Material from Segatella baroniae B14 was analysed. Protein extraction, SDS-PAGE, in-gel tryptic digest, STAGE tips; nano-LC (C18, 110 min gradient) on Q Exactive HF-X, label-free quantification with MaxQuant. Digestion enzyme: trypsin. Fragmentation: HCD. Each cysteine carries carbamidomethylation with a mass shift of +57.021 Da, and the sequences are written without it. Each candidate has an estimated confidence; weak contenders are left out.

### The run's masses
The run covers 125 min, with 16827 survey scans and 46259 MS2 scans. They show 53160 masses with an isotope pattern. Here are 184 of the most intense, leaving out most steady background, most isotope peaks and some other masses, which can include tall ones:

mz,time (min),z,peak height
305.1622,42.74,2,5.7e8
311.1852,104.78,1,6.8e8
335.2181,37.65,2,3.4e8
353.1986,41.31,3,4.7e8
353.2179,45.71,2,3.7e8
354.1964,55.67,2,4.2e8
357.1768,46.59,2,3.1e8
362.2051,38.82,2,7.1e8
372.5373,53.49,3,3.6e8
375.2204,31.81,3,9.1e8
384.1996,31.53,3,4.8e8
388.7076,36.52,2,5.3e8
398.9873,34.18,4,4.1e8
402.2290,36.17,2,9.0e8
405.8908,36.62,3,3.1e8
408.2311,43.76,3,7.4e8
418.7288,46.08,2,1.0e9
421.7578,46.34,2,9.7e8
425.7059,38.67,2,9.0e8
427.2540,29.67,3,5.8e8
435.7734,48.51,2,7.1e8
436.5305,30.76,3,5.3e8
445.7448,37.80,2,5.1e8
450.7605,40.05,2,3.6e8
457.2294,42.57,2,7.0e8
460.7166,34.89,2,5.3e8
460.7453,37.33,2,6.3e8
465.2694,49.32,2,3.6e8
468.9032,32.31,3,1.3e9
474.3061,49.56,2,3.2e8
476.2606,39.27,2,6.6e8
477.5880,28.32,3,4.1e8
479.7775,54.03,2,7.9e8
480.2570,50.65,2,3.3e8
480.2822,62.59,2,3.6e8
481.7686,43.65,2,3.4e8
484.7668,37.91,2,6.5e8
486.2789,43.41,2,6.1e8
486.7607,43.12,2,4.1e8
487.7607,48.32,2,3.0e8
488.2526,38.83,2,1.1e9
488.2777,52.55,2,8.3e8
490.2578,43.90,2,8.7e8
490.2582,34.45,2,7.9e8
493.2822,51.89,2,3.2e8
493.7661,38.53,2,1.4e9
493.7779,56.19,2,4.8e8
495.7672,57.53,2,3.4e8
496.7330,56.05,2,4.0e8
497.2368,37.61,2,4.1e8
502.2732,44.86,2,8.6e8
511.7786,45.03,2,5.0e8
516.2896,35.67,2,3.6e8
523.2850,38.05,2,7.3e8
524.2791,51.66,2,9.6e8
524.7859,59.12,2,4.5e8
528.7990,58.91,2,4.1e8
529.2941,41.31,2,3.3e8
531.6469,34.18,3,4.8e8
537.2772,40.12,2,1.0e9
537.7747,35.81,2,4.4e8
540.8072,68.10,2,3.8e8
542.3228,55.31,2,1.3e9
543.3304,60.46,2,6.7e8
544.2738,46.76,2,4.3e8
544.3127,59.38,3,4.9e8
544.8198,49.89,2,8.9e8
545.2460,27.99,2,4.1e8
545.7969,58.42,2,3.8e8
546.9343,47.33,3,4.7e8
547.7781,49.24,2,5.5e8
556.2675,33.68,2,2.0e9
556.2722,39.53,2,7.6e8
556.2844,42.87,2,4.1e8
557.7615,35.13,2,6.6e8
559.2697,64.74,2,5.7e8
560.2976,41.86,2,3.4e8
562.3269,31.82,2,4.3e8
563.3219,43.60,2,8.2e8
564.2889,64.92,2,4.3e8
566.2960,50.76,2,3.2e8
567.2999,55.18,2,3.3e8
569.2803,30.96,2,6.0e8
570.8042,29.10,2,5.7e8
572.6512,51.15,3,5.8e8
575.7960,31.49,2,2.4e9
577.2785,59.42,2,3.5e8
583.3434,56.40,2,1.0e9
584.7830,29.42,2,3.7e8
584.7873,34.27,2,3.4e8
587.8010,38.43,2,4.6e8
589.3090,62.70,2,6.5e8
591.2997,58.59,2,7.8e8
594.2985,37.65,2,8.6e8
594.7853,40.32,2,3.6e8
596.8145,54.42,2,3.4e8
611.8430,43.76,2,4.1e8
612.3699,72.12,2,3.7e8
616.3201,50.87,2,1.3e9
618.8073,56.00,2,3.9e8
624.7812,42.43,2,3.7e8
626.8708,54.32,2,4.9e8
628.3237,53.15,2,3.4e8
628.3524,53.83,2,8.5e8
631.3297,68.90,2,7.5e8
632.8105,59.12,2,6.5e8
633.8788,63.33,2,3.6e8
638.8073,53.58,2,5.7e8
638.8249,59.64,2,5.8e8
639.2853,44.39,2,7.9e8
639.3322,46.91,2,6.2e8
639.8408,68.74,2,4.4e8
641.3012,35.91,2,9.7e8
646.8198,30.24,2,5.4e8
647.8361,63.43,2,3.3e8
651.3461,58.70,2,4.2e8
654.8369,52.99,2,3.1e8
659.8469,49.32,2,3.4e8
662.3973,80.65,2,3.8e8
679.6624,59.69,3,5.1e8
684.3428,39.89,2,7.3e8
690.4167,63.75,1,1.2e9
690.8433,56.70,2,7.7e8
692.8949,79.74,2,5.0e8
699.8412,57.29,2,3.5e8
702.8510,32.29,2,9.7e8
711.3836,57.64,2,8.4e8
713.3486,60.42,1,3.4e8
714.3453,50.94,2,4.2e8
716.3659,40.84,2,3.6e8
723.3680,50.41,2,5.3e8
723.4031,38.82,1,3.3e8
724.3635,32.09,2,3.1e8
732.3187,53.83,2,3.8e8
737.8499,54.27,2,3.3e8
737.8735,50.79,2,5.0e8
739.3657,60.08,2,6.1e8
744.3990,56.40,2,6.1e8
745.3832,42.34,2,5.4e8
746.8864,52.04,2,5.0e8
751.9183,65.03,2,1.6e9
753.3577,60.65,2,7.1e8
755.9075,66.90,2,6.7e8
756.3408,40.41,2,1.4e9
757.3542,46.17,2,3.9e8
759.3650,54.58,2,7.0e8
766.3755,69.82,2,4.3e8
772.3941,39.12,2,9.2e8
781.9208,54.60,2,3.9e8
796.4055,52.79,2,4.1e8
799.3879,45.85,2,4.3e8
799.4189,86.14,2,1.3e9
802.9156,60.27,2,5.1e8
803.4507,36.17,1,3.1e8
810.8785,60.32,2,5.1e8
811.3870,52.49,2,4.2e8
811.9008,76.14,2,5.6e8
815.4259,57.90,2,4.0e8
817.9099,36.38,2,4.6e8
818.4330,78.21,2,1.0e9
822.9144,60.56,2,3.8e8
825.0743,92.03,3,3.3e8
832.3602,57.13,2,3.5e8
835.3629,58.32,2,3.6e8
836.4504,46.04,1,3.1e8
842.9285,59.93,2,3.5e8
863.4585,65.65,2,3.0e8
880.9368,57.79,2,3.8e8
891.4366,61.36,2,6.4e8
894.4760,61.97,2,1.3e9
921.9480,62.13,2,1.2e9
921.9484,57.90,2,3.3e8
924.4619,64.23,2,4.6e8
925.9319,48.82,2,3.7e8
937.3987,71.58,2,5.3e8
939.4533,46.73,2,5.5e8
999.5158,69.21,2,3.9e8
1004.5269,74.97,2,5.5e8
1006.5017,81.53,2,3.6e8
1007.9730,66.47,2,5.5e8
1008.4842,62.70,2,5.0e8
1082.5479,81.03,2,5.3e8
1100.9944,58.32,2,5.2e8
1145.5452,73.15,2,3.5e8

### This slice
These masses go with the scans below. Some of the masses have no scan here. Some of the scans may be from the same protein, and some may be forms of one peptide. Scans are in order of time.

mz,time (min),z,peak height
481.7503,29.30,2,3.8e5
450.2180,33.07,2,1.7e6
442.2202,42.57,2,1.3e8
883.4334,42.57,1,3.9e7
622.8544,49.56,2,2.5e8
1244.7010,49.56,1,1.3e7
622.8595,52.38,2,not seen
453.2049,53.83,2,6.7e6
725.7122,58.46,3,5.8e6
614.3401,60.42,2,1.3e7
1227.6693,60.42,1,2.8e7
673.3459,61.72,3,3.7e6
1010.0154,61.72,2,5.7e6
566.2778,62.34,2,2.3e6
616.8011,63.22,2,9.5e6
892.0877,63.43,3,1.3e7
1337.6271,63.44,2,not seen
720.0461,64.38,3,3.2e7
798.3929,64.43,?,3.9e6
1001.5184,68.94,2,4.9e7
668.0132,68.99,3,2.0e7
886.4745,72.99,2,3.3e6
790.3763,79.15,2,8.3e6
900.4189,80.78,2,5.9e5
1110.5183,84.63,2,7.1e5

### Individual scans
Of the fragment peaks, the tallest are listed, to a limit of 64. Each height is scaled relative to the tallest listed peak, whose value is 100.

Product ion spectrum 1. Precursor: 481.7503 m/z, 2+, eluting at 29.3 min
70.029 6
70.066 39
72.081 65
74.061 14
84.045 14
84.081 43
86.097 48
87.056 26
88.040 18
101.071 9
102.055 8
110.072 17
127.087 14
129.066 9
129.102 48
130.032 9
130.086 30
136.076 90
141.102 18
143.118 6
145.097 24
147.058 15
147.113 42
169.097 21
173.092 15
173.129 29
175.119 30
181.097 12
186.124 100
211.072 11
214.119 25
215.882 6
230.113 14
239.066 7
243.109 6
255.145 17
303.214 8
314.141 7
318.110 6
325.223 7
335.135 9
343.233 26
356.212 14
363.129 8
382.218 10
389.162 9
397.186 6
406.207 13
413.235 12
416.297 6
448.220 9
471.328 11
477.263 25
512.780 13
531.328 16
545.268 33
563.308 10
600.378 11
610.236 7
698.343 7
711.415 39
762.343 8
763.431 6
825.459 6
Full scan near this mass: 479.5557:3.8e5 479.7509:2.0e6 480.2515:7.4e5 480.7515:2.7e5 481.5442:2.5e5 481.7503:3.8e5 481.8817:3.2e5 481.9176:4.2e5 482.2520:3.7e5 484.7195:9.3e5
Top hit: (+27.99)-GNYEKPVK
Estimated confidence: 0.75
Other possibilities: n/a
From: Exo-1,4-beta glucosidase (PBR_0352, D8DY03, Segatella baroniae), if the peptide is right
Assigned peaks:
  70.07 Imm-P
  72.08 Imm-V
  84.05 Imm-E-H2O
  84.08 Imm-K-NH3
  87.06 Imm-N
  102.06 Imm-E
  129.10 y1-H2O
  130.09 y1-NH3
  136.08 Imm-Y
  147.11 y1
  325.22 y3-H2O
  335.14 a3
  343.23 y3
  363.13 b3
  382.22 y6 2+
  471.33 y4
  600.38 y5
  763.43 y6

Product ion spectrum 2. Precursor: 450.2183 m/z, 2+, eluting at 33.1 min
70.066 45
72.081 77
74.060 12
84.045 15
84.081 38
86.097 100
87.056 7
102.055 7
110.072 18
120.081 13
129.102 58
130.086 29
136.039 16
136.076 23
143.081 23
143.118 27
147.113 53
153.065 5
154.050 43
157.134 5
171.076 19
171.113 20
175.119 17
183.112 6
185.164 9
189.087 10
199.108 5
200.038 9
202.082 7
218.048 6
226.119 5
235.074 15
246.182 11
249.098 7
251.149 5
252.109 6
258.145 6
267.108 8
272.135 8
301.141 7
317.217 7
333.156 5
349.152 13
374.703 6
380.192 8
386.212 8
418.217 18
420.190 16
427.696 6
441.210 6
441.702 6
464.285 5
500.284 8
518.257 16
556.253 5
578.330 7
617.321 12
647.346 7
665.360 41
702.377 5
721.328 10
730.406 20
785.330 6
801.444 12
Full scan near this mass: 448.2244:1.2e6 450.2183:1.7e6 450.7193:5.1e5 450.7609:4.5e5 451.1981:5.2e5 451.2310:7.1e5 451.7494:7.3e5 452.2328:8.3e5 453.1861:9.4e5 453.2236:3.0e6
Top hit: SM(+15.99)SNFAVK
Estimated confidence: 0.99
Other possibilities: n/a
From: Exo-1,4-beta glucosidase (PBR_0352, D8DY03, Segatella baroniae)
Assigned peaks:
  72.08 Imm-V
  84.08 Imm-K-NH3
  87.06 Imm-N
  120.08 Imm-F
  129.10 y1-H2O
  130.09 y1-NH3
  147.11 y1
  171.08 b2-CH4SO
  235.07 b2
  246.18 y2
  317.22 y3
  333.16 int NFA
  349.15 int SNF
  418.22 p-CH4SO 2+
  420.19 int SNFA
  441.21 p-H2O 2+
  441.70 p-NH3 2+
  464.29 y4
  578.33 y5
  647.35 y6-H2O
  665.36 y6

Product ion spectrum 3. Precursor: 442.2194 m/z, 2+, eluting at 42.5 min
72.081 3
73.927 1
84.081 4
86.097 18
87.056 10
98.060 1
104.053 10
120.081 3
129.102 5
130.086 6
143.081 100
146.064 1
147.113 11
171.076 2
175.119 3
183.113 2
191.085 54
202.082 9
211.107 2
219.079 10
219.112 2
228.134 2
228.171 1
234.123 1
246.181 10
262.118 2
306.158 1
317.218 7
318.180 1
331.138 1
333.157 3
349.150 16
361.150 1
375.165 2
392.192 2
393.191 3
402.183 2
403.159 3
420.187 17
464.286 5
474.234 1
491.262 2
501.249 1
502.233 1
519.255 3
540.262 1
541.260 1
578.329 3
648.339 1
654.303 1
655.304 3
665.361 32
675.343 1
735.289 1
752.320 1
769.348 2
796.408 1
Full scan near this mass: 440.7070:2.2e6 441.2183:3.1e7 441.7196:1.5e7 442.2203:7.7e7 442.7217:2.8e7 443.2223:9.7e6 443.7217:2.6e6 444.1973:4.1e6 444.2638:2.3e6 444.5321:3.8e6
Relative to scan 2, the neutral mass is about 16.00 Da lighter. Shared peaks include scan 2's y1, y2, y3, y4, y5 and y6. Shifted by that mass: scan 2's b2 to 219.08.
Top hit: SMSNFAVK
Estimated confidence: 0.99
Other possibilities: n/a
From: Exo-1,4-beta glucosidase (PBR_0352, D8DY03, Segatella baroniae)
Assigned peaks:
  72.08 Imm-V
  84.08 Imm-K-NH3
  87.06 Imm-N
  104.05 Imm-M
  120.08 Imm-F
  129.10 y1-H2O
  130.09 y1-NH3
  147.11 y1
  191.09 a2
  219.08 b2
  228.17 y2-H2O
  246.18 y2
  317.22 y3
  318.18 int FAV
  331.14 int SNF-H2O
  333.16 int NFA
  349.15 int SNF
  420.19 int SNFA
  464.29 y4
  578.33 y5
  648.34 y6-NH3
  665.36 y6
  796.41 y7

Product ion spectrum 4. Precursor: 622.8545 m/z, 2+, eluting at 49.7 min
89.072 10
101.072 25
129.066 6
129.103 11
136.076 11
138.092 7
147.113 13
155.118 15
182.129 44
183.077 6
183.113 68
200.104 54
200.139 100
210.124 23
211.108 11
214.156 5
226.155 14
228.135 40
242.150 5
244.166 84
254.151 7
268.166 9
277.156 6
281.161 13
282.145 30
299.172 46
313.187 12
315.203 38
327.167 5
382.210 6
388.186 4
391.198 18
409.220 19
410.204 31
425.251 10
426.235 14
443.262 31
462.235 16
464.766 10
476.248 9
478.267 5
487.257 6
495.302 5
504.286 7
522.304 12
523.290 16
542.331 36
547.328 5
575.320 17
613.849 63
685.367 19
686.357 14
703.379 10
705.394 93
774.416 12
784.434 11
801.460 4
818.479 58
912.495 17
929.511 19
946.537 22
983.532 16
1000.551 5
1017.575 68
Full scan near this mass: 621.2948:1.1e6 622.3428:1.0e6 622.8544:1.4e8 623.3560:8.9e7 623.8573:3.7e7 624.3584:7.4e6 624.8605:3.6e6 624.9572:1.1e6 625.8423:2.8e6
Top hit: QVAQIYVQAPK
Estimated confidence: 0.99
Other possibilities: n/a
From: Exo-1,4-beta glucosidase (PBR_0352, D8DY03, Segatella baroniae)
Assigned peaks:
  101.07 a1
  129.10 y1-H2O
  136.08 Imm-Y
  147.11 y1
  200.10 int AQ
  200.14 a2
  210.12 b2-H2O
  211.11 b2-NH3
  214.16 int QI-CO
  226.16 y2-H2O
  228.14 b2
  242.15 int QI
  244.17 y2
  277.16 int IY
  281.16 b3-H2O
  282.15 b3-NH3
  299.17 b3
  313.19 int AQI
  315.20 y3
  391.20 int YVQ
  409.22 b4-H2O
  410.20 b4-NH3
  425.25 y4-H2O
  426.24 y4-NH3
  443.26 y4
  462.24 int YVQA
  476.25 int AQIY
  504.29 int QIYV
  522.30 b5-H2O
  523.29 b5-NH3
  542.33 y5
  613.85 p-H2O 2+
  685.37 b6-H2O
  686.36 b6-NH3
  703.38 b6
  705.39 y6
  784.43 b7-H2O
  818.48 y7
  912.50 b8-H2O
  929.51 y8-NH3
  946.54 y8
  983.53 b9-H2O
  1000.55 y9-NH3
  1017.58 y9

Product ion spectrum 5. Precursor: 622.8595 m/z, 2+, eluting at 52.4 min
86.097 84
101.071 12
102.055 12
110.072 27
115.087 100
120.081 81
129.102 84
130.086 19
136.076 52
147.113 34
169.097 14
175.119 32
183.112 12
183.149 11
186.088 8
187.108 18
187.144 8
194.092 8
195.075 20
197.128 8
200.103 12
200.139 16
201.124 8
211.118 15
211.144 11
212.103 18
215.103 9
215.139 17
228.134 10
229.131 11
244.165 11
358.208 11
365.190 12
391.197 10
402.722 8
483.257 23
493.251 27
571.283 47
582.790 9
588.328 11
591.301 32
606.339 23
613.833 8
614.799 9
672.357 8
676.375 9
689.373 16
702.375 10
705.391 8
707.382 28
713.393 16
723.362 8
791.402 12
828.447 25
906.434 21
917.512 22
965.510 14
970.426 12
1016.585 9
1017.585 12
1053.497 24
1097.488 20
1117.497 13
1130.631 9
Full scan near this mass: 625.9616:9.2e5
Same precursor as scan 4, but 3 min later. Recurring here: that scan's b2, y1, y2 and y6.
Top hit: QVAQIYVQAPK
Estimated confidence: 0.50
Other possibilities: n/a
From: Exo-1,4-beta glucosidase (PBR_0352, D8DY03, Segatella baroniae), if the peptide is right
Assigned peaks:
  86.10 Imm-L/I
  101.07 a1
  129.10 y1-H2O
  130.09 y1-NH3
  136.08 Imm-Y
  147.11 y1
  200.14 a2
  228.13 b2
  244.17 y2
  705.39 y6

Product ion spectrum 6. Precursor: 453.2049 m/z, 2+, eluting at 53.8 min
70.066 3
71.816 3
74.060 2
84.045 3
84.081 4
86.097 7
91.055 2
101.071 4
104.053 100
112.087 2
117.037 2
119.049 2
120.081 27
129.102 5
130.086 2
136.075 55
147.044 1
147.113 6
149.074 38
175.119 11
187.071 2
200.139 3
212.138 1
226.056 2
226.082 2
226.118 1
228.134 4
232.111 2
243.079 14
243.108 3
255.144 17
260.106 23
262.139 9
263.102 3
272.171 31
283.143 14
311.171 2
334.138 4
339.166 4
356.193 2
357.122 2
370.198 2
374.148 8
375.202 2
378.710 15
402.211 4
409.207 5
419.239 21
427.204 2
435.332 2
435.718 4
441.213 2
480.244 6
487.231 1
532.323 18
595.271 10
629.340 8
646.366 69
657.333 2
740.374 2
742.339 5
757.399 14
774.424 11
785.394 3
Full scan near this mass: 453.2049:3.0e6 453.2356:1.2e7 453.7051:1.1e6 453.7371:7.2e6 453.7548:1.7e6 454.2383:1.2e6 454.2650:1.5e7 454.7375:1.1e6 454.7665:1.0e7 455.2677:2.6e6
Top hit: YFDAFDK
Estimated confidence: 0.95
Other possibilities: n/a
From: Exo-1,4-beta glucosidase (PBR_0352, D8DY03, Segatella baroniae)
Assigned peaks:
  84.08 Imm-K-NH3
  120.08 Imm-F
  129.10 y1-H2O
  130.09 y1-NH3
  136.08 Imm-Y
  147.11 y1
  232.11 y4-NH3 2+
  262.14 y2
  283.14 a2
  334.14 int FDA
  409.21 y3
  480.24 y4
  595.27 y5
  742.34 y6

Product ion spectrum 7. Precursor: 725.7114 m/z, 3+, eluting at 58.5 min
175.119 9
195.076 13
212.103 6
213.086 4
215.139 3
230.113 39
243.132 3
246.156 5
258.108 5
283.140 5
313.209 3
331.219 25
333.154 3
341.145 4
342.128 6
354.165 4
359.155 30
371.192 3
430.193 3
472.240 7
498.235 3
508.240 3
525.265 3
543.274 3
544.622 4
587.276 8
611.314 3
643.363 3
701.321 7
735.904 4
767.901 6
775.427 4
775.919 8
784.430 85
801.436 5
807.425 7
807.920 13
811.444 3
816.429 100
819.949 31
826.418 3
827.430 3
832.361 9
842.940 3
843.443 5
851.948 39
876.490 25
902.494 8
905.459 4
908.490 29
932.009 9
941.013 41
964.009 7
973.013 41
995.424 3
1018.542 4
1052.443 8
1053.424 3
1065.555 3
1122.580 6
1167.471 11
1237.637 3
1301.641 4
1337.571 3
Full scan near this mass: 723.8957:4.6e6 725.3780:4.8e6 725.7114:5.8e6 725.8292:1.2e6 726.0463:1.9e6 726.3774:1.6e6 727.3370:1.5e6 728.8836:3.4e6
Top hit: TQELAPGQSQILTM(+15.99)TIDRR isolated at M+1
Estimated confidence: 0.90
Other possibilities: n/a
From: Exo-1,4-beta glucosidase (PBR_0352, D8DY03, Segatella baroniae)
Assigned peaks:
  175.12 y1
  212.10 b2-H2O
  213.09 b2-NH3
  215.14 int LT
  230.11 b2
  243.13 int EL
  258.11 int QE
  283.14 int PGQ
  313.21 y2-H2O
  331.22 y2
  341.15 b3-H2O
  342.13 b3-NH3
  359.16 b3
  371.19 int QEL
  472.24 b4
  525.27 b5-H2O
  543.27 b5
  611.31 int PGQSQI
  735.90 y13-CH4SO 2+
  767.90 y13 2+
  784.43 y14-CH4SO 2+
  807.92 y14-NH3 2+
  816.43 y14 2+
  819.95 y15-CH4SO 2+
  842.94 y15-H2O 2+
  843.44 y15-H2O 2+ 13C
  851.95 y15 2+
  876.49 y16-CH4SO 2+
  908.49 y16 2+
  941.01 y17-CH4SO 2+
  964.01 y17-H2O 2+
  973.01 y17 2+

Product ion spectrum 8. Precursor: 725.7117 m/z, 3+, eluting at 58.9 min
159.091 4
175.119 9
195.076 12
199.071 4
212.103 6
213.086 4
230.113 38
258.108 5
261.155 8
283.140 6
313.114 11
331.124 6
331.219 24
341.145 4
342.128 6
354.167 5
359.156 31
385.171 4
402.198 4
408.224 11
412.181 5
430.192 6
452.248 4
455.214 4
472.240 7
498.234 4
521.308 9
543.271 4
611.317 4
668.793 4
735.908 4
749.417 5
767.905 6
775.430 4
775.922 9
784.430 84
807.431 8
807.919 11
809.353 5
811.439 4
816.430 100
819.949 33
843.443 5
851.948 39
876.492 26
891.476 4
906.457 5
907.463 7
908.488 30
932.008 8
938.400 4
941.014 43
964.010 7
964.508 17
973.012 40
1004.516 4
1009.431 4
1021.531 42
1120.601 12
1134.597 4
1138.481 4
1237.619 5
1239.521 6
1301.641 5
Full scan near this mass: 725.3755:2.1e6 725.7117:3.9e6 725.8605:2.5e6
Top hit: TQELAPGQSQILTM(+15.99)TIDRR isolated at M+1
Estimated confidence: 0.90
Other possibilities: n/a
From: Exo-1,4-beta glucosidase (PBR_0352, D8DY03, Segatella baroniae)
Assigned peaks:
  175.12 y1
  212.10 b2-H2O
  213.09 b2-NH3
  230.11 b2
  258.11 int QE
  283.14 int PGQ
  331.22 y2
  341.15 b3-H2O
  342.13 b3-NH3
  359.16 b3
  455.21 b4-NH3
  472.24 b4
  543.27 b5
  611.32 int PGQSQI
  735.91 y13-CH4SO 2+
  767.91 y13 2+
  784.43 y14-CH4SO 2+
  807.43 y14-H2O 2+
  807.92 y14-NH3 2+
  816.43 y14 2+
  819.95 y15-CH4SO 2+
  851.95 y15 2+
  876.49 y16-CH4SO 2+
  908.49 y16 2+
  941.01 y17-CH4SO 2+
  964.01 y17-H2O 2+
  964.51 y17-H2O 2+ 13C
  973.01 y17 2+
  1004.52 y8-NH3

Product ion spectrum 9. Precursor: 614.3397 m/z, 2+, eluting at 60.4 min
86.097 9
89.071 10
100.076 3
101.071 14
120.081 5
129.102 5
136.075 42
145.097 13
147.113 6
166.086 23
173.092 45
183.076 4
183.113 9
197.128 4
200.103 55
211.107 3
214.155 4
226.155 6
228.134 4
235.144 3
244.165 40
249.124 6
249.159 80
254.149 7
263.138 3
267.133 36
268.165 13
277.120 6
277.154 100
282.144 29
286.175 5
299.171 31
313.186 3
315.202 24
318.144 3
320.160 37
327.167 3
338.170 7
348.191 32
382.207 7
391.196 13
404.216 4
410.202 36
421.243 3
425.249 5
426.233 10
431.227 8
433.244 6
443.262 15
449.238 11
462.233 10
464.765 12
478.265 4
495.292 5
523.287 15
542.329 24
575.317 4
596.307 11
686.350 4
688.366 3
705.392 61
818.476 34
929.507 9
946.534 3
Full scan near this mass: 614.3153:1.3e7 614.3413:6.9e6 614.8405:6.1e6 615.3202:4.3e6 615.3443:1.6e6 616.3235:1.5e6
Relative to scan 4, the neutral mass is about 17.03 Da lighter. Shared peaks include scan 4's y1, y2, y3, y4, y5, y6, y7 and y8. Moved by the same mass: that scan's b2 to 211.11, b3 to 282.14, b6 to 686.35.
Top hit: (-17.03)-QVAQIYVQAPK
Estimated confidence: 0.99
Other possibilities: n/a
From: Exo-1,4-beta glucosidase (PBR_0352, D8DY03, Segatella baroniae)
Assigned peaks:
  86.10 Imm-L/I
  101.07 Imm-Q
  129.10 y1-H2O
  136.08 Imm-Y
  147.11 y1
  183.11 a2
  211.11 b2
  226.16 y2-H2O
  244.17 y2
  254.15 a3
  282.14 b3
  299.17 int VAQ
  313.19 int AQI
  315.20 y3
  382.21 a4
  391.20 int YVQ
  410.20 b4
  425.25 y4-H2O
  426.23 y4-NH3
  443.26 y4
  462.23 int YVQA
  495.29 a5
  523.29 b5
  542.33 y5
  686.35 b6
  688.37 y6-NH3
  705.39 y6
  818.48 y7
  929.51 y8-NH3
  946.53 y8

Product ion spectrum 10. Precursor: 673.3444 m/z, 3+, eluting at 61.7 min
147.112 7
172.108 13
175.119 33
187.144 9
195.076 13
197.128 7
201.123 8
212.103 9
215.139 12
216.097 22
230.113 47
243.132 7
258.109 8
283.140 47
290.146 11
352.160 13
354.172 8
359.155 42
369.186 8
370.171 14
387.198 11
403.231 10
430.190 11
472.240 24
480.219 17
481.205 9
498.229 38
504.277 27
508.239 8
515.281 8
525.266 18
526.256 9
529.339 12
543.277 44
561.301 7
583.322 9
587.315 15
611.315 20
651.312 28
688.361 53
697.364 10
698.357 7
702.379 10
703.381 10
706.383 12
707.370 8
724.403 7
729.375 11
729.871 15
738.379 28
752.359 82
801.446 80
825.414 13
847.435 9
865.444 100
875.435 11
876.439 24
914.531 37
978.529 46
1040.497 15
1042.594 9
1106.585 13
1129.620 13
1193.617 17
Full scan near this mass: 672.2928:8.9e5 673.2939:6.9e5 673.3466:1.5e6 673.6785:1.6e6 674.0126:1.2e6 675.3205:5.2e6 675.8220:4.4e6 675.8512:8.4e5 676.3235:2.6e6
Top hit: TQELAPGQSQILTM(+15.99)TIDR
Estimated confidence: 0.99
Other possibilities: n/a
From: Exo-1,4-beta glucosidase (PBR_0352, D8DY03, Segatella baroniae)
Assigned peaks:
  175.12 y1
  187.14 int LT-CO
  197.13 int LT-H2O
  212.10 b2-H2O
  215.14 int LT
  216.10 int QS
  230.11 b2
  243.13 int EL
  258.11 int QE
  283.14 int PGQ
  290.15 y2
  359.16 b3
  370.17 int PGQS
  403.23 y3
  472.24 b4
  498.23 int PGQSQ
  504.28 y4
  515.28 a5
  525.27 b5-H2O
  543.28 b5
  587.32 y5-CH4SO
  611.32 int PGQSQI
  651.31 y5
  688.36 y6-CH4SO
  706.38 y13-CH4SO 2+
  729.38 y13-H2O 2+
  729.87 y13-NH3 2+
  738.38 y13 2+
  752.36 y6
  801.45 y7-CH4SO
  825.41 b8
  847.44 y7-H2O
  865.44 y7
  914.53 y8-CH4SO
  978.53 y8
  1040.50 b10
  1042.59 y9-CH4SO
  1106.59 y9
  1129.62 y10-CH4SO
  1193.62 y10

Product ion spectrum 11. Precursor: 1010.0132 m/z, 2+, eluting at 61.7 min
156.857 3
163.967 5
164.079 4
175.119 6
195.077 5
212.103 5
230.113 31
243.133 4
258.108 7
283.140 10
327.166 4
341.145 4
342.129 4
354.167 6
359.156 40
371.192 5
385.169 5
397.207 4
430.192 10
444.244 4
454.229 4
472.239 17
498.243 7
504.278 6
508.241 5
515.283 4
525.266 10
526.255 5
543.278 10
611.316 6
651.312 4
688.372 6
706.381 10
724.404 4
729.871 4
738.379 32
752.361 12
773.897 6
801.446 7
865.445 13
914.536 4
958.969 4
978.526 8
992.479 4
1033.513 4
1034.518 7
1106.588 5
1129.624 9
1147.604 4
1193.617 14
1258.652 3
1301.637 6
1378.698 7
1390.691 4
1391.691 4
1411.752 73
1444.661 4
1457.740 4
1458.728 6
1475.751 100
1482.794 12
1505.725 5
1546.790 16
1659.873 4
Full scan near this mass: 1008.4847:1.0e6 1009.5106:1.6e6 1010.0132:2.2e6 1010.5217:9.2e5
Top hit: TQELAPGQSQILTM(+15.99)TIDR isolated at M+1
Estimated confidence: 0.99
Other possibilities: n/a
From: Exo-1,4-beta glucosidase (PBR_0352, D8DY03, Segatella baroniae)
Assigned peaks:
  175.12 y1
  212.10 b2-H2O
  230.11 b2
  243.13 int EL
  258.11 int QE
  283.14 int PGQ
  341.15 b3-H2O
  342.13 b3-NH3
  359.16 b3
  371.19 int QEL
  444.24 a4
  454.23 b4-H2O
  472.24 b4
  504.28 y4
  515.28 a5
  525.27 b5-H2O
  526.26 b5-NH3
  543.28 b5
  611.32 int PGQSQI
  651.31 y5
  706.38 y13-CH4SO 2+
  729.87 y13-NH3 2+
  738.38 y13 2+
  752.36 y6
  773.90 y14 2+
  801.45 y7-CH4SO
  865.45 y7
  914.54 y8-CH4SO
  978.53 y8
  1106.59 y9
  1129.62 y10-CH4SO
  1193.62 y10
  1378.70 y12
  1411.75 y13-CH4SO
  1457.74 y13-H2O
  1458.73 y13-NH3
  1475.75 y13
  1482.79 y14-CH4SO
  1546.79 y14
  1659.87 y15

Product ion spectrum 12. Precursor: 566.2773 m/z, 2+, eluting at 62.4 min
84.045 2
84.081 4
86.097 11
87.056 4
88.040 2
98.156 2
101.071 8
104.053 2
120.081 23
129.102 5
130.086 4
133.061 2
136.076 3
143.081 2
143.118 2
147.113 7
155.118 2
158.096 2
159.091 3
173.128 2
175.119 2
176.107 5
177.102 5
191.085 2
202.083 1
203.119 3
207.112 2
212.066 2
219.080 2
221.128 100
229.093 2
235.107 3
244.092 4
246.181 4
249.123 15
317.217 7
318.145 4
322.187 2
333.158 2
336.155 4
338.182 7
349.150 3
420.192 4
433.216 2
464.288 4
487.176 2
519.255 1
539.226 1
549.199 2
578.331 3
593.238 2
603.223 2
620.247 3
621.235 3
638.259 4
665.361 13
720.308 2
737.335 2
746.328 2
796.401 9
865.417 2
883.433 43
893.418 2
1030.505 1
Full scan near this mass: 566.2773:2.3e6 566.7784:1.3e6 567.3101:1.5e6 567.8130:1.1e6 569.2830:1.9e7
Compared with scan 3, the neutral mass is about 248.12 Da heavier. Recurring here: scan 3's y1, y2, y3, y4, y5, y6 and y7.
Top hit: TFSMSNFAVK
Estimated confidence: 0.99
Other possibilities: n/a
From: Exo-1,4-beta glucosidase (PBR_0352, D8DY03, Segatella baroniae)
Assigned peaks:
  84.08 Imm-K-NH3
  87.06 Imm-N
  104.05 Imm-M
  120.08 Imm-F
  129.10 y1-H2O
  130.09 y1-NH3
  147.11 y1
  191.09 int SM-CO
  202.08 int SN
  207.11 int FS-CO
  219.08 int SM
  221.13 a2
  235.11 int FS
  246.18 y2
  249.12 b2
  317.22 y3
  318.15 b3-H2O
  333.16 int NFA
  336.16 b3
  349.15 int SNF
  433.22 y8-H2O 2+
  464.29 y4
  578.33 y5
  665.36 y6
  796.40 y7
  865.42 y8-H2O
  883.43 y8
  1030.51 y9

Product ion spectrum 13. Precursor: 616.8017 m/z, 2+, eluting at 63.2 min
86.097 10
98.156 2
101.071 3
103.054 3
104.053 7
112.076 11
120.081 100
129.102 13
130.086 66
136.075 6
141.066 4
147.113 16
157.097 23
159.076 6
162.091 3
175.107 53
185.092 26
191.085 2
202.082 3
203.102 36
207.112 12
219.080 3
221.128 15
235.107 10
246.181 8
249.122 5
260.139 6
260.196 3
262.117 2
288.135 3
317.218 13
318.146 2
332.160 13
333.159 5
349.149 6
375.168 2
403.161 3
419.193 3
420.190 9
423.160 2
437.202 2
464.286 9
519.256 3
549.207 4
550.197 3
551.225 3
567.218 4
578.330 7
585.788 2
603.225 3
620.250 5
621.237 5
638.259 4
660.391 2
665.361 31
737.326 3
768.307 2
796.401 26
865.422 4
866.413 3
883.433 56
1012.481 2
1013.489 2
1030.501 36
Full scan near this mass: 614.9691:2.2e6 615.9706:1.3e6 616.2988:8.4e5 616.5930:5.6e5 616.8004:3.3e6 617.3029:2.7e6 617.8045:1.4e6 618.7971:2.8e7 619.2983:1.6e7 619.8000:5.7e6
Compared with scan 12, this peptide measures about 101.05 Da heavier. Shared peaks include scan 12's y2, y3, y4, y5, y6, y7, y8 and y9. Shifted by that mass: that scan's b3 to 437.20 (b4 here).
Top hit: TTFSMSNFAVK
Estimated confidence: 0.99
Other possibilities: n/a
From: Exo-1,4-beta glucosidase (PBR_0352, D8DY03, Segatella baroniae)
Assigned peaks:
  104.05 Imm-M
  120.08 Imm-F
  129.10 y1-H2O
  130.09 y1-NH3
  147.11 y1
  175.11 a2
  185.09 b2-H2O
  191.09 int SM-CO
  202.08 int SN
  203.10 b2
  207.11 int FS-CO
  219.08 int SM
  221.13 int TF-CO
  235.11 int FS
  246.18 y2
  249.12 int TF
  262.12 int NF
  317.22 y3
  332.16 b3-H2O
  349.15 int SNF
  419.19 b4-H2O
  420.19 int SNFA
  437.20 b4
  464.29 y4
  578.33 y5
  665.36 y6
  796.40 y7
  865.42 y8-H2O
  866.41 y8-NH3
  883.43 y8
  1012.48 y9-H2O
  1013.49 y9-H2O 13C
  1030.50 y9

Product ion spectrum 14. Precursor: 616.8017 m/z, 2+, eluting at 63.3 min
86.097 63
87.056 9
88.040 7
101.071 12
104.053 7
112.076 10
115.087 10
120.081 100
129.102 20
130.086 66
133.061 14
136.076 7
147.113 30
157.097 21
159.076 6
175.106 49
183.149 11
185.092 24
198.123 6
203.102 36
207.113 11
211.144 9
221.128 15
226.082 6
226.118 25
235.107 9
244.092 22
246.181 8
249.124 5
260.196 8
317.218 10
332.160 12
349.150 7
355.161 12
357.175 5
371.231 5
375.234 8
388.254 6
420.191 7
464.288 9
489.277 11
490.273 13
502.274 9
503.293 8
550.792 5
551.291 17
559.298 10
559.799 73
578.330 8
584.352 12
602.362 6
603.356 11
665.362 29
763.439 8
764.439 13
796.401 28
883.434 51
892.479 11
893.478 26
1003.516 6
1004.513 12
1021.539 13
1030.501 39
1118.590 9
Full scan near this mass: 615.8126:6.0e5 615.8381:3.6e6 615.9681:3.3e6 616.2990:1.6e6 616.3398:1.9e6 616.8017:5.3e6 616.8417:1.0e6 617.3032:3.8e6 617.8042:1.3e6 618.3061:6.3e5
The same precursor as scan 13 and at about the same time. Shared peaks include that scan's y2, y3, y4, y5, y6, y7, y8 and y9.
Top hit: TTFSMSNFAVK
Estimated confidence: 0.99
Other possibilities: n/a
From: Exo-1,4-beta glucosidase (PBR_0352, D8DY03, Segatella baroniae)
Assigned peaks:
  87.06 Imm-N
  104.05 Imm-M
  120.08 Imm-F
  129.10 y1-H2O
  130.09 y1-NH3
  147.11 y1
  175.11 a2
  185.09 b2-H2O
  203.10 b2
  207.11 int FS-CO
  221.13 int TF-CO
  235.11 int FS
  246.18 y2
  249.12 int TF
  317.22 y3
  332.16 b3-H2O
  349.15 int SNF
  464.29 y4
  578.33 y5
  665.36 y6
  796.40 y7
  883.43 y8
  1030.50 y9

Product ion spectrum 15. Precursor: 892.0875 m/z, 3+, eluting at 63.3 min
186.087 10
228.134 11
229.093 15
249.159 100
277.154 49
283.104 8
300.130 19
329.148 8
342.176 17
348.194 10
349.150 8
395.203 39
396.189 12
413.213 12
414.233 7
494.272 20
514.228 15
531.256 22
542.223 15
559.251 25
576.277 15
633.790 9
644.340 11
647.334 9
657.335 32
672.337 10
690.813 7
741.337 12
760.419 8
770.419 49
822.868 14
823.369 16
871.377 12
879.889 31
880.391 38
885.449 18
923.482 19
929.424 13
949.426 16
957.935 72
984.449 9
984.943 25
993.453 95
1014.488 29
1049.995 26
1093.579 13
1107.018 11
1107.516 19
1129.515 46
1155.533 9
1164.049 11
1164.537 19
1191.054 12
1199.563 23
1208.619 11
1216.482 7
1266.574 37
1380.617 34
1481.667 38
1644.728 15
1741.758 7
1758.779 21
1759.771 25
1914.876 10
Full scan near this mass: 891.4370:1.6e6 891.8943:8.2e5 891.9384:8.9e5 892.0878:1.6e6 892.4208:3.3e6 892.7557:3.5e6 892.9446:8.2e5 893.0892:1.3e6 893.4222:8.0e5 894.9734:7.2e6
Top hit: LYANNLAGVNYTNHDEDIYVGYR
Estimated confidence: 0.99
Other possibilities: n/a
From: Exo-1,4-beta glucosidase (PBR_0352, D8DY03, Segatella baroniae)
Assigned peaks:
  186.09 int AN
  228.13 int NL
  229.09 int NN
  249.16 a2
  277.15 b2
  300.13 int ANN
  342.18 int NNL
  348.19 b3
  349.15 int YAN
  395.20 y3
  413.21 int ANNL
  494.27 y4
  559.25 b5-NH3
  576.28 b5
  633.79 y10 2+
  657.34 y5
  672.34 b6-NH3
  690.81 y11 2+
  741.34 y12 2+
  770.42 y6
  822.87 y13 2+
  823.37 y13 2+ 13C
  871.38 y14-NH3 2+
  879.89 y14 2+
  880.39 y14 2+ 13C
  885.45 y7
  929.42 y15 2+
  949.43 y16-NH3 2+
  957.94 y16 2+
  984.45 y17-H2O 2+
  984.94 y17-NH3 2+
  993.45 y17 2+
  1014.49 y8
  1050.00 y18 2+
  1107.02 y19 2+
  1107.52 y19 2+ 13C
  1129.52 y9
  1155.53 y20-NH3 2+
  1199.56 y21 2+
  1266.57 y10
  1380.62 y11
  1481.67 y12
  1644.73 y13
  1741.76 y14-NH3
  1758.78 y14
  1759.77 y14 13C
  1914.88 y16

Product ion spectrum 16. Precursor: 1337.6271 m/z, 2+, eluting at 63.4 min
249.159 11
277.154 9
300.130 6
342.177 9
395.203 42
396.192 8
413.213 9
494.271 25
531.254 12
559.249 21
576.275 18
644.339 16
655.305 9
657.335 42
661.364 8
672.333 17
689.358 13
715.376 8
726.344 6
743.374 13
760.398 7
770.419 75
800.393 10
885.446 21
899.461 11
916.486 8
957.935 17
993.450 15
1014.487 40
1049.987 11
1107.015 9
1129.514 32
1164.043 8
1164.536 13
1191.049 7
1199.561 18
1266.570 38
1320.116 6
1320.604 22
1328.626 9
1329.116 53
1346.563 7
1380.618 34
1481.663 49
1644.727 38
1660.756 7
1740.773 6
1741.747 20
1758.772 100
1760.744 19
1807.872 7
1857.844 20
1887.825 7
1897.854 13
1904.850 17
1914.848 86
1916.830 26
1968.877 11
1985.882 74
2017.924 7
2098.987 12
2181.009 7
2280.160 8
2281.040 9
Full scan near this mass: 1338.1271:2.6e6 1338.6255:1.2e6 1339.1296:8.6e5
The same neutral mass as scan 15, in a different charge state and at about the same time. The peaks in common include that scan's y13, y14, y16, y16 2+, y17 2+, y18 2+, y19 2+ and y21 2+.
Top hit: LYANNLAGVNYTNHDEDIYVGYR
Estimated confidence: 0.99
Other possibilities: n/a
From: Exo-1,4-beta glucosidase (PBR_0352, D8DY03, Segatella baroniae)
Assigned peaks:
  249.16 a2
  277.15 b2
  300.13 int ANN
  342.18 int NNL
  395.20 y3
  413.21 int ANNL
  494.27 y4
  559.25 b5-NH3
  576.28 b5
  657.34 y5
  661.36 a6
  672.33 b6-NH3
  689.36 b6
  743.37 b7-NH3
  760.40 b7
  770.42 y6
  800.39 b8-NH3
  885.45 y7
  899.46 b9-NH3
  916.49 b9
  957.94 y16 2+
  993.45 y17 2+
  1014.49 y8
  1049.99 y18 2+
  1107.02 y19 2+
  1129.51 y9
  1164.04 y20 2+
  1164.54 y20 2+ 13C
  1191.05 y21-NH3 2+
  1199.56 y21 2+
  1266.57 y10
  1328.63 p-H2O 2+
  1329.12 p-NH3 2+
  1380.62 y11
  1481.66 y12
  1644.73 y13
  1660.76 b15
  1740.77 y14-H2O
  1741.75 y14-NH3
  1758.77 y14
  1857.84 y15
  1887.83 b17-NH3
  1904.85 b17
  1914.85 y16
  1968.88 y17-NH3
  1985.88 y17
  2017.92 b18
  2098.99 y18

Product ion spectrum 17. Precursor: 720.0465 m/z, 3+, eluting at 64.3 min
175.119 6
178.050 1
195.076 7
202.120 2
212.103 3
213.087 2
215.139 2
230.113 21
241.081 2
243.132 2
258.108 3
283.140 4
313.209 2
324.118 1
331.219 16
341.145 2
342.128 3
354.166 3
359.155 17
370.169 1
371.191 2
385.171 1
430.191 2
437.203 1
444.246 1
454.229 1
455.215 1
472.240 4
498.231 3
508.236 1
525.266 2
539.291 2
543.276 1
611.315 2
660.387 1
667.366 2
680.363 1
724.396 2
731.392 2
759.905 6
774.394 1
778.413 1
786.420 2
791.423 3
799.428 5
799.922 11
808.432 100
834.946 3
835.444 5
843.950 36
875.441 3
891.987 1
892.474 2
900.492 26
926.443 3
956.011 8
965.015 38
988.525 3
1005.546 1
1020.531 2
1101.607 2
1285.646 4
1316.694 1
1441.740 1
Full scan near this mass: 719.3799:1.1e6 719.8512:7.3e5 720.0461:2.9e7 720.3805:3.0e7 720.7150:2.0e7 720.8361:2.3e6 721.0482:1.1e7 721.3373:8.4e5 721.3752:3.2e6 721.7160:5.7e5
Against scan 10, the neutral mass is about 140.11 Da heavier. Shared peaks include scan 10's b2, b3, b4, b5 and y1. Shifted by that mass, divided by the ion's charge: that scan's y5 to 791.42 (y6 here), y6 to 892.47 (y7 here), y7 to 1005.55 (y8 here), y13 2+ to 808.43 (y14 2+ here).
Top hit: TQELAPGQSQILTMTIDRR
Estimated confidence: 0.99
Other possibilities: n/a
From: Exo-1,4-beta glucosidase (PBR_0352, D8DY03, Segatella baroniae)
Assigned peaks:
  175.12 y1
  202.12 a2
  212.10 b2-H2O
  213.09 b2-NH3
  215.14 int LT
  230.11 b2
  243.13 int EL
  258.11 int QE
  283.14 int PGQ
  313.21 y2-H2O
  331.22 y2
  341.15 b3-H2O
  342.13 b3-NH3
  359.16 b3
  370.17 int PGQS
  371.19 int QEL
  444.25 a4
  454.23 b4-H2O
  455.22 b4-NH3
  472.24 b4
  498.23 int PGQSQ
  525.27 b5-H2O
  543.28 b5
  611.32 int PGQSQI
  667.37 y11 2+
  731.39 y12 2+
  759.91 y13 2+
  774.39 y6-NH3
  791.42 y6
  799.43 y14-H2O 2+
  799.92 y14-NH3 2+
  808.43 y14 2+
  834.95 y15-H2O 2+
  835.44 y15-NH3 2+
  843.95 y15 2+
  875.44 y7-NH3
  891.99 y16-NH3 2+
  892.47 y7
  900.49 y16 2+
  956.01 y17-H2O 2+
  965.02 y17 2+
  988.53 y8-NH3
  1005.55 y8
  1020.53 y18-NH3 2+
  1101.61 y9-NH3
  1316.69 y11-NH3

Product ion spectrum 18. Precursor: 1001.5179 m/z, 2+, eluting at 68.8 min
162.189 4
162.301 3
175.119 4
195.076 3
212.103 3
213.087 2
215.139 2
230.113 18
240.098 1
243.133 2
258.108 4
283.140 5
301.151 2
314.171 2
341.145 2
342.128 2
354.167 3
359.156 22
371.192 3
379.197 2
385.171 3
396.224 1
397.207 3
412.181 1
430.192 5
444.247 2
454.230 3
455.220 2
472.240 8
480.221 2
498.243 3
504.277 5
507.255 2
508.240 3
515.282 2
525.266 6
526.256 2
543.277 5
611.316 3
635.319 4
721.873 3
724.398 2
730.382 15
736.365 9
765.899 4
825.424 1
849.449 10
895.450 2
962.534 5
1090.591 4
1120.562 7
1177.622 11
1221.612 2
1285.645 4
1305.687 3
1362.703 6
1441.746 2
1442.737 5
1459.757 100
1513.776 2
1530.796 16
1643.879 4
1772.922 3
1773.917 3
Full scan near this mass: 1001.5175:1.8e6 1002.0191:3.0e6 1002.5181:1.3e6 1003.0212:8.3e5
Against scan 10, the neutral mass is about 15.99 Da lighter. Recurring here: that scan's b2, b3, b4, b5, y1 and y4. Shifted by that mass: scan 10's y5 to 635.32, y6 to 736.37, y7 to 849.45, y8 to 962.53, y9 to 1090.59.
Top hit: TQELAPGQSQILTMTIDR
Estimated confidence: 0.99
Other possibilities: n/a
From: Exo-1,4-beta glucosidase (PBR_0352, D8DY03, Segatella baroniae)
Assigned peaks:
  175.12 y1
  212.10 b2-H2O
  213.09 b2-NH3
  215.14 int LT
  230.11 b2
  240.10 int QE-H2O
  243.13 int EL
  258.11 int QE
  283.14 int PGQ
  314.17 int ELA
  341.15 b3-H2O
  342.13 b3-NH3
  359.16 b3
  371.19 int QEL
  444.25 a4
  454.23 b4-H2O
  472.24 b4
  504.28 y4
  515.28 a5
  525.27 b5-H2O
  526.26 b5-NH3
  543.28 b5
  611.32 int PGQSQI
  635.32 y5
  721.87 y13-NH3 2+
  730.38 y13 2+
  736.37 y6
  765.90 y14 2+
  849.45 y7
  962.53 y8
  1090.59 y9
  1177.62 y10
  1305.69 y11
  1362.70 y12
  1441.75 y13-H2O
  1442.74 y13-NH3
  1459.76 y13
  1513.78 y14-NH3
  1530.80 y14
  1643.88 y15
  1772.92 y16
  1773.92 y16 13C

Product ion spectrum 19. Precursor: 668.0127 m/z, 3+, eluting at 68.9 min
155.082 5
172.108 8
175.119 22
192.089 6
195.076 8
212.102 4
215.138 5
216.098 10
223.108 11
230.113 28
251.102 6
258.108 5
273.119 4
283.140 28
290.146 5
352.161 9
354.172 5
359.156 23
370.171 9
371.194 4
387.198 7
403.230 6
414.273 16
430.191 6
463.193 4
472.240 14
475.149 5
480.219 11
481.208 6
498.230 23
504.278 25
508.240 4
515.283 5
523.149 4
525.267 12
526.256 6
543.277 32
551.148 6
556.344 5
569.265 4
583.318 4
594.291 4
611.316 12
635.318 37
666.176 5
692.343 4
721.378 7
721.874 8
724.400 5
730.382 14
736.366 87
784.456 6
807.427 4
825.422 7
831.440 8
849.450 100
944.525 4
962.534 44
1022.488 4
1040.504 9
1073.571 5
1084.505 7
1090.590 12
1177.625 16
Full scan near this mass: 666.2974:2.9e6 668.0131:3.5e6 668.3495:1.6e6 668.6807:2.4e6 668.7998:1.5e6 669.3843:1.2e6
Same neutral mass as scan 18, at another charge and at about the same time. Shared peaks include that scan's y4, y5, y6, y7, y8, y9, y10 and y13 2+.
Top hit: TQELAPGQSQILTMTIDR
Estimated confidence: 0.99
Other possibilities: n/a
From: Exo-1,4-beta glucosidase (PBR_0352, D8DY03, Segatella baroniae)
Assigned peaks:
  155.08 int PG
  175.12 y1
  212.10 b2-H2O
  215.14 int LT
  216.10 int QS
  230.11 b2
  258.11 int QE
  273.12 y2-NH3
  283.14 int PGQ
  290.15 y2
  359.16 b3
  370.17 int PGQS
  371.19 int QEL
  403.23 y3
  472.24 b4
  498.23 int PGQSQ
  504.28 y4
  515.28 a5
  525.27 b5-H2O
  526.26 b5-NH3
  543.28 b5
  611.32 int PGQSQI
  635.32 y5
  721.38 y13-H2O 2+
  721.87 y13-NH3 2+
  730.38 y13 2+
  736.37 y6
  831.44 y7-H2O
  849.45 y7
  944.53 y8-H2O
  962.53 y8
  1022.49 b10-H2O
  1040.50 b10
  1073.57 y9-NH3
  1090.59 y9
  1177.63 y10

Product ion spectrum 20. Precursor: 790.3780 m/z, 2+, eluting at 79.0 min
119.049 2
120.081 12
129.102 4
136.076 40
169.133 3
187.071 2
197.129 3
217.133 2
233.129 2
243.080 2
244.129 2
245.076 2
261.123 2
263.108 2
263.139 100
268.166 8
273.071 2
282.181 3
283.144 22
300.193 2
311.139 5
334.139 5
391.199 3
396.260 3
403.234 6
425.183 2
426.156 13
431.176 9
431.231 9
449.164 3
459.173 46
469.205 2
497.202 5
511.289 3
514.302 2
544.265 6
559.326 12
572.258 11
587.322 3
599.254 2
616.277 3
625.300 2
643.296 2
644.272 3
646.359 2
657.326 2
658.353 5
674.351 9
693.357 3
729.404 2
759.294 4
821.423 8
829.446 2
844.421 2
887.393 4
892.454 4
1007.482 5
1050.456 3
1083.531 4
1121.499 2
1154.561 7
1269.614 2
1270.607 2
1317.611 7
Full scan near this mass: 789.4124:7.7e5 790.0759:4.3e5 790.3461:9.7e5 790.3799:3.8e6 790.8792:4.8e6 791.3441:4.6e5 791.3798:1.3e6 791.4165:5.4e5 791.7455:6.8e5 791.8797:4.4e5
Top hit: YFDAFDKPVAYPF
Estimated confidence: 0.99
Other possibilities: n/a
From: Exo-1,4-beta glucosidase (PBR_0352, D8DY03, Segatella baroniae)
Assigned peaks:
  120.08 Imm-F
  136.08 Imm-Y
  169.13 int PV-CO
  187.07 int DA
  197.13 int PV
  233.13 int YP-CO
  244.13 int DK
  261.12 int YP
  263.14 y2
  268.17 int PVA
  283.14 a2
  311.14 b2
  334.14 int FDA
  391.20 int FDK
  396.26 int KPVA
  431.23 int PVAY
  449.16 int DAFD
  469.21 a4
  497.20 b4
  616.28 a5
  644.27 b5
  693.36 y6
  759.29 b6
  887.39 b7
  1154.56 b10
  1269.61 y11
  1270.61 y11 13C
  1317.61 b11

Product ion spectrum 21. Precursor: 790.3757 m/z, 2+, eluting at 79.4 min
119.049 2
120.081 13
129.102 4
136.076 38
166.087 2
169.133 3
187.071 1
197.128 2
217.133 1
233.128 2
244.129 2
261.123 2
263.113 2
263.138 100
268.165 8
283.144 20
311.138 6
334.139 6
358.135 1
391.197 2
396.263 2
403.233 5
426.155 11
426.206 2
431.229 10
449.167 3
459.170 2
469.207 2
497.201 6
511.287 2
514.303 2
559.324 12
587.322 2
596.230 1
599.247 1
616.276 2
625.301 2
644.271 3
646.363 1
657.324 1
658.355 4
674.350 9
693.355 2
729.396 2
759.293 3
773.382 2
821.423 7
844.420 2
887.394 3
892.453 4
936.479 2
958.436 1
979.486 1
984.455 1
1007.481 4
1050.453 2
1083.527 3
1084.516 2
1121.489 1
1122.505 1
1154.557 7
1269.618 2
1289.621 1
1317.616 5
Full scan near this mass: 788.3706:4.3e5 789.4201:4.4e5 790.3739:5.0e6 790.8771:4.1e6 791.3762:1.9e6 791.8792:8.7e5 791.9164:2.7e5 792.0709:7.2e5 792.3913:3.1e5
Same precursor as scan 20 and at about the same time. The peaks in common include scan 20's b5, b6, b7, b10, b11, y2, y6 and y11.
Top hit: YFDAFDKPVAYPF
Estimated confidence: 0.99
Other possibilities: n/a
From: Exo-1,4-beta glucosidase (PBR_0352, D8DY03, Segatella baroniae)
Assigned peaks:
  120.08 Imm-F
  136.08 Imm-Y
  166.09 y1
  169.13 int PV-CO
  187.07 int DA
  197.13 int PV
  233.13 int YP-CO
  244.13 int DK
  261.12 int YP
  263.14 y2
  268.17 int PVA
  283.14 a2
  311.14 b2
  334.14 int FDA
  391.20 int FDK
  396.26 int KPVA
  426.21 y3
  431.23 int PVAY
  449.17 int DAFD
  469.21 a4
  497.20 b4
  616.28 a5
  644.27 b5
  693.36 y6
  759.29 b6
  887.39 b7
  936.48 y8
  984.46 b8
  1083.53 b9
  1154.56 b10
  1269.62 y11
  1289.62 a11
  1317.62 b11

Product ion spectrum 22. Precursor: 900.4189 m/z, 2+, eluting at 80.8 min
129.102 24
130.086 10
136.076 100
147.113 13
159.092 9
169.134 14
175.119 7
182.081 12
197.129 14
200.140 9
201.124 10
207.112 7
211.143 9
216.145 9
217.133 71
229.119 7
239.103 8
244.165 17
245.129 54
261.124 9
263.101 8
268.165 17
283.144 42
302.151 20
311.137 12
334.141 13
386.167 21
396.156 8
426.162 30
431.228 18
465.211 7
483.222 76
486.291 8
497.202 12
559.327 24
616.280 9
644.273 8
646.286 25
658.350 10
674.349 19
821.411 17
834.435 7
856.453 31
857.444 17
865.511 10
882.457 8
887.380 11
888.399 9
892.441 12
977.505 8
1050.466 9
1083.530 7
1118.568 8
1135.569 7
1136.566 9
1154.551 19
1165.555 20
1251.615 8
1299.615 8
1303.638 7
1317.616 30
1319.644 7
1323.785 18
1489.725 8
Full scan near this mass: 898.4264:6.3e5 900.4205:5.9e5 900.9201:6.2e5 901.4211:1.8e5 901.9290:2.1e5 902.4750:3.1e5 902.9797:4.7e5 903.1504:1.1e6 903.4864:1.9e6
Relative to scan 20, the neutral mass is about 220.08 Da heavier. Recurring here: scan 20's b2, b4, b5, b7, b10 and b11. Shifted by that mass: scan 20's y2 to 483.22 (y4 here), y11 to 1489.73 (y13 here).
Top hit: YFDAFDKPVAYPFGY
Estimated confidence: 0.99
Other possibilities: n/a
From: Exo-1,4-beta glucosidase (PBR_0352, D8DY03, Segatella baroniae)
Assigned peaks:
  136.08 Imm-Y
  182.08 y1
  239.10 y2
  268.17 int PVA
  283.14 a2
  302.15 int PFG
  311.14 b2
  334.14 int FDA
  386.17 y3
  426.16 b3
  431.23 int PVAY
  465.21 y4-H2O
  483.22 y4
  497.20 b4
  616.28 a5
  644.27 b5
  646.29 y5
  887.38 b7
  1083.53 b9
  1154.55 b10
  1299.62 b11-H2O
  1303.64 y11
  1317.62 b11
  1489.73 y13

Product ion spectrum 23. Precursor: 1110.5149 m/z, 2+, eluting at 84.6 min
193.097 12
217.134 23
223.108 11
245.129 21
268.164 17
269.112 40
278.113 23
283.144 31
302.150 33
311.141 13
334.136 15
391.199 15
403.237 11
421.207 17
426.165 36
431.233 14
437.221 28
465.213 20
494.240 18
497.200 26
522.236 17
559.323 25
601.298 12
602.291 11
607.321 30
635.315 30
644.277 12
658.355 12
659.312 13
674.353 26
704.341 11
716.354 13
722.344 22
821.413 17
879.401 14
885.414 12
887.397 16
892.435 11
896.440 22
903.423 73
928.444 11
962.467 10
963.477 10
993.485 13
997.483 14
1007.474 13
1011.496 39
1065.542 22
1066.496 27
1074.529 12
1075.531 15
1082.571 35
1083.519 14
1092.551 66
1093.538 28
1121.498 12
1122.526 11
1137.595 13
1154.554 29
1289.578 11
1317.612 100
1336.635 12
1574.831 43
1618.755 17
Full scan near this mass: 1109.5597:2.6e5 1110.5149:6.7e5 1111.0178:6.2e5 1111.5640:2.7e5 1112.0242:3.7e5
Compared with scan 22, this peptide measures about 420.19 Da heavier. The peaks in common include scan 22's b2, b3, b4, b5, b7, b9, b10 and b11. Moved by the same mass: that scan's y4 to 903.42 (y8 here), y5 to 1066.50 (y9 here).
Top hit: YFDAFDKPVAYPFGYGLSY
Estimated confidence: 0.99
Other possibilities: n/a
From: Exo-1,4-beta glucosidase (PBR_0352, D8DY03, Segatella baroniae)
Assigned peaks:
  268.16 int PVA
  269.11 y2
  278.11 int GYG
  283.14 a2
  302.15 int PFG
  311.14 b2
  391.20 int FDK
  421.21 y4-H2O
  426.17 b3
  431.23 int PVAY
  465.21 int YPFG
  497.20 b4
  522.24 int PFGYG
  602.29 y5
  644.28 b5
  659.31 y6
  885.41 y8-H2O
  887.40 b7
  903.42 y8
  1066.50 y9
  1083.52 b9
  1154.55 b10
  1317.61 b11
  1618.76 b14

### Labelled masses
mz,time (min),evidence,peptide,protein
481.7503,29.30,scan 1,(+27.99)-GNYEKPVK (uncertain),"Exo-1,4-beta glucosidase (D8DY03), if the peptide is right"
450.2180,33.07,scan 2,SM(+15.99)SNFAVK,"Exo-1,4-beta glucosidase (D8DY03)"
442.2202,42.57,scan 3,SMSNFAVK,"Exo-1,4-beta glucosidase (D8DY03)"
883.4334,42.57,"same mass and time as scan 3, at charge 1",SMSNFAVK,"Exo-1,4-beta glucosidase (D8DY03)"
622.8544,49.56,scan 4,QVAQIYVQAPK,"Exo-1,4-beta glucosidase (D8DY03)"
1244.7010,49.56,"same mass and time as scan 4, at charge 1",QVAQIYVQAPK,"Exo-1,4-beta glucosidase (D8DY03)"
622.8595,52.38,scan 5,QVAQIYVQAPK (uncertain),"Exo-1,4-beta glucosidase (D8DY03), if the peptide is right"
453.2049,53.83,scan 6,YFDAFDK,"Exo-1,4-beta glucosidase (D8DY03)"
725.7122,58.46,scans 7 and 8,TQELAPGQSQILTM(+15.99)TIDRR isolated at M+1,"Exo-1,4-beta glucosidase (D8DY03)"
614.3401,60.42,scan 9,(-17.03)-QVAQIYVQAPK,"Exo-1,4-beta glucosidase (D8DY03)"
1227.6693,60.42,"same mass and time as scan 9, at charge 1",(-17.03)-QVAQIYVQAPK,"Exo-1,4-beta glucosidase (D8DY03)"
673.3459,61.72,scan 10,TQELAPGQSQILTM(+15.99)TIDR,"Exo-1,4-beta glucosidase (D8DY03)"
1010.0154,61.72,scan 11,TQELAPGQSQILTM(+15.99)TIDR isolated at M+1,"Exo-1,4-beta glucosidase (D8DY03)"
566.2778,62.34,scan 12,TFSMSNFAVK,"Exo-1,4-beta glucosidase (D8DY03)"
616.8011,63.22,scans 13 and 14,TTFSMSNFAVK,"Exo-1,4-beta glucosidase (D8DY03)"
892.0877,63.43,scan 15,LYANNLAGVNYTNHDEDIYVGYR,"Exo-1,4-beta glucosidase (D8DY03)"
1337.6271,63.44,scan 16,LYANNLAGVNYTNHDEDIYVGYR,"Exo-1,4-beta glucosidase (D8DY03)"
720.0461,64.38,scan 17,TQELAPGQSQILTMTIDRR,"Exo-1,4-beta glucosidase (D8DY03)"
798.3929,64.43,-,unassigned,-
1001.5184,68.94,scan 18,TQELAPGQSQILTMTIDR,"Exo-1,4-beta glucosidase (D8DY03)"
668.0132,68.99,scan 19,TQELAPGQSQILTMTIDR,"Exo-1,4-beta glucosidase (D8DY03)"
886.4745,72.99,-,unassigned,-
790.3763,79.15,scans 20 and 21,YFDAFDKPVAYPF,"Exo-1,4-beta glucosidase (D8DY03)"
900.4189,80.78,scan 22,YFDAFDKPVAYPFGY,"Exo-1,4-beta glucosidase (D8DY03)"
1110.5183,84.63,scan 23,YFDAFDKPVAYPFGYGLSY,"Exo-1,4-beta glucosidase (D8DY03)"

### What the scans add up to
- Scans 2, 3, 4, 6, 7, 8, 9, 10, 11, 12, 13, 14, 15, 16, 17, 18, 19, 20, 21, 22 and 23: 11 peptides of Exo-1,4-beta glucosidase (PBR_0352, D8DY03, Segatella baroniae). These scans cover residues 605-657, 679-689 and 705-723 of its 785 residues. Scans 1 and 5 may belong here too.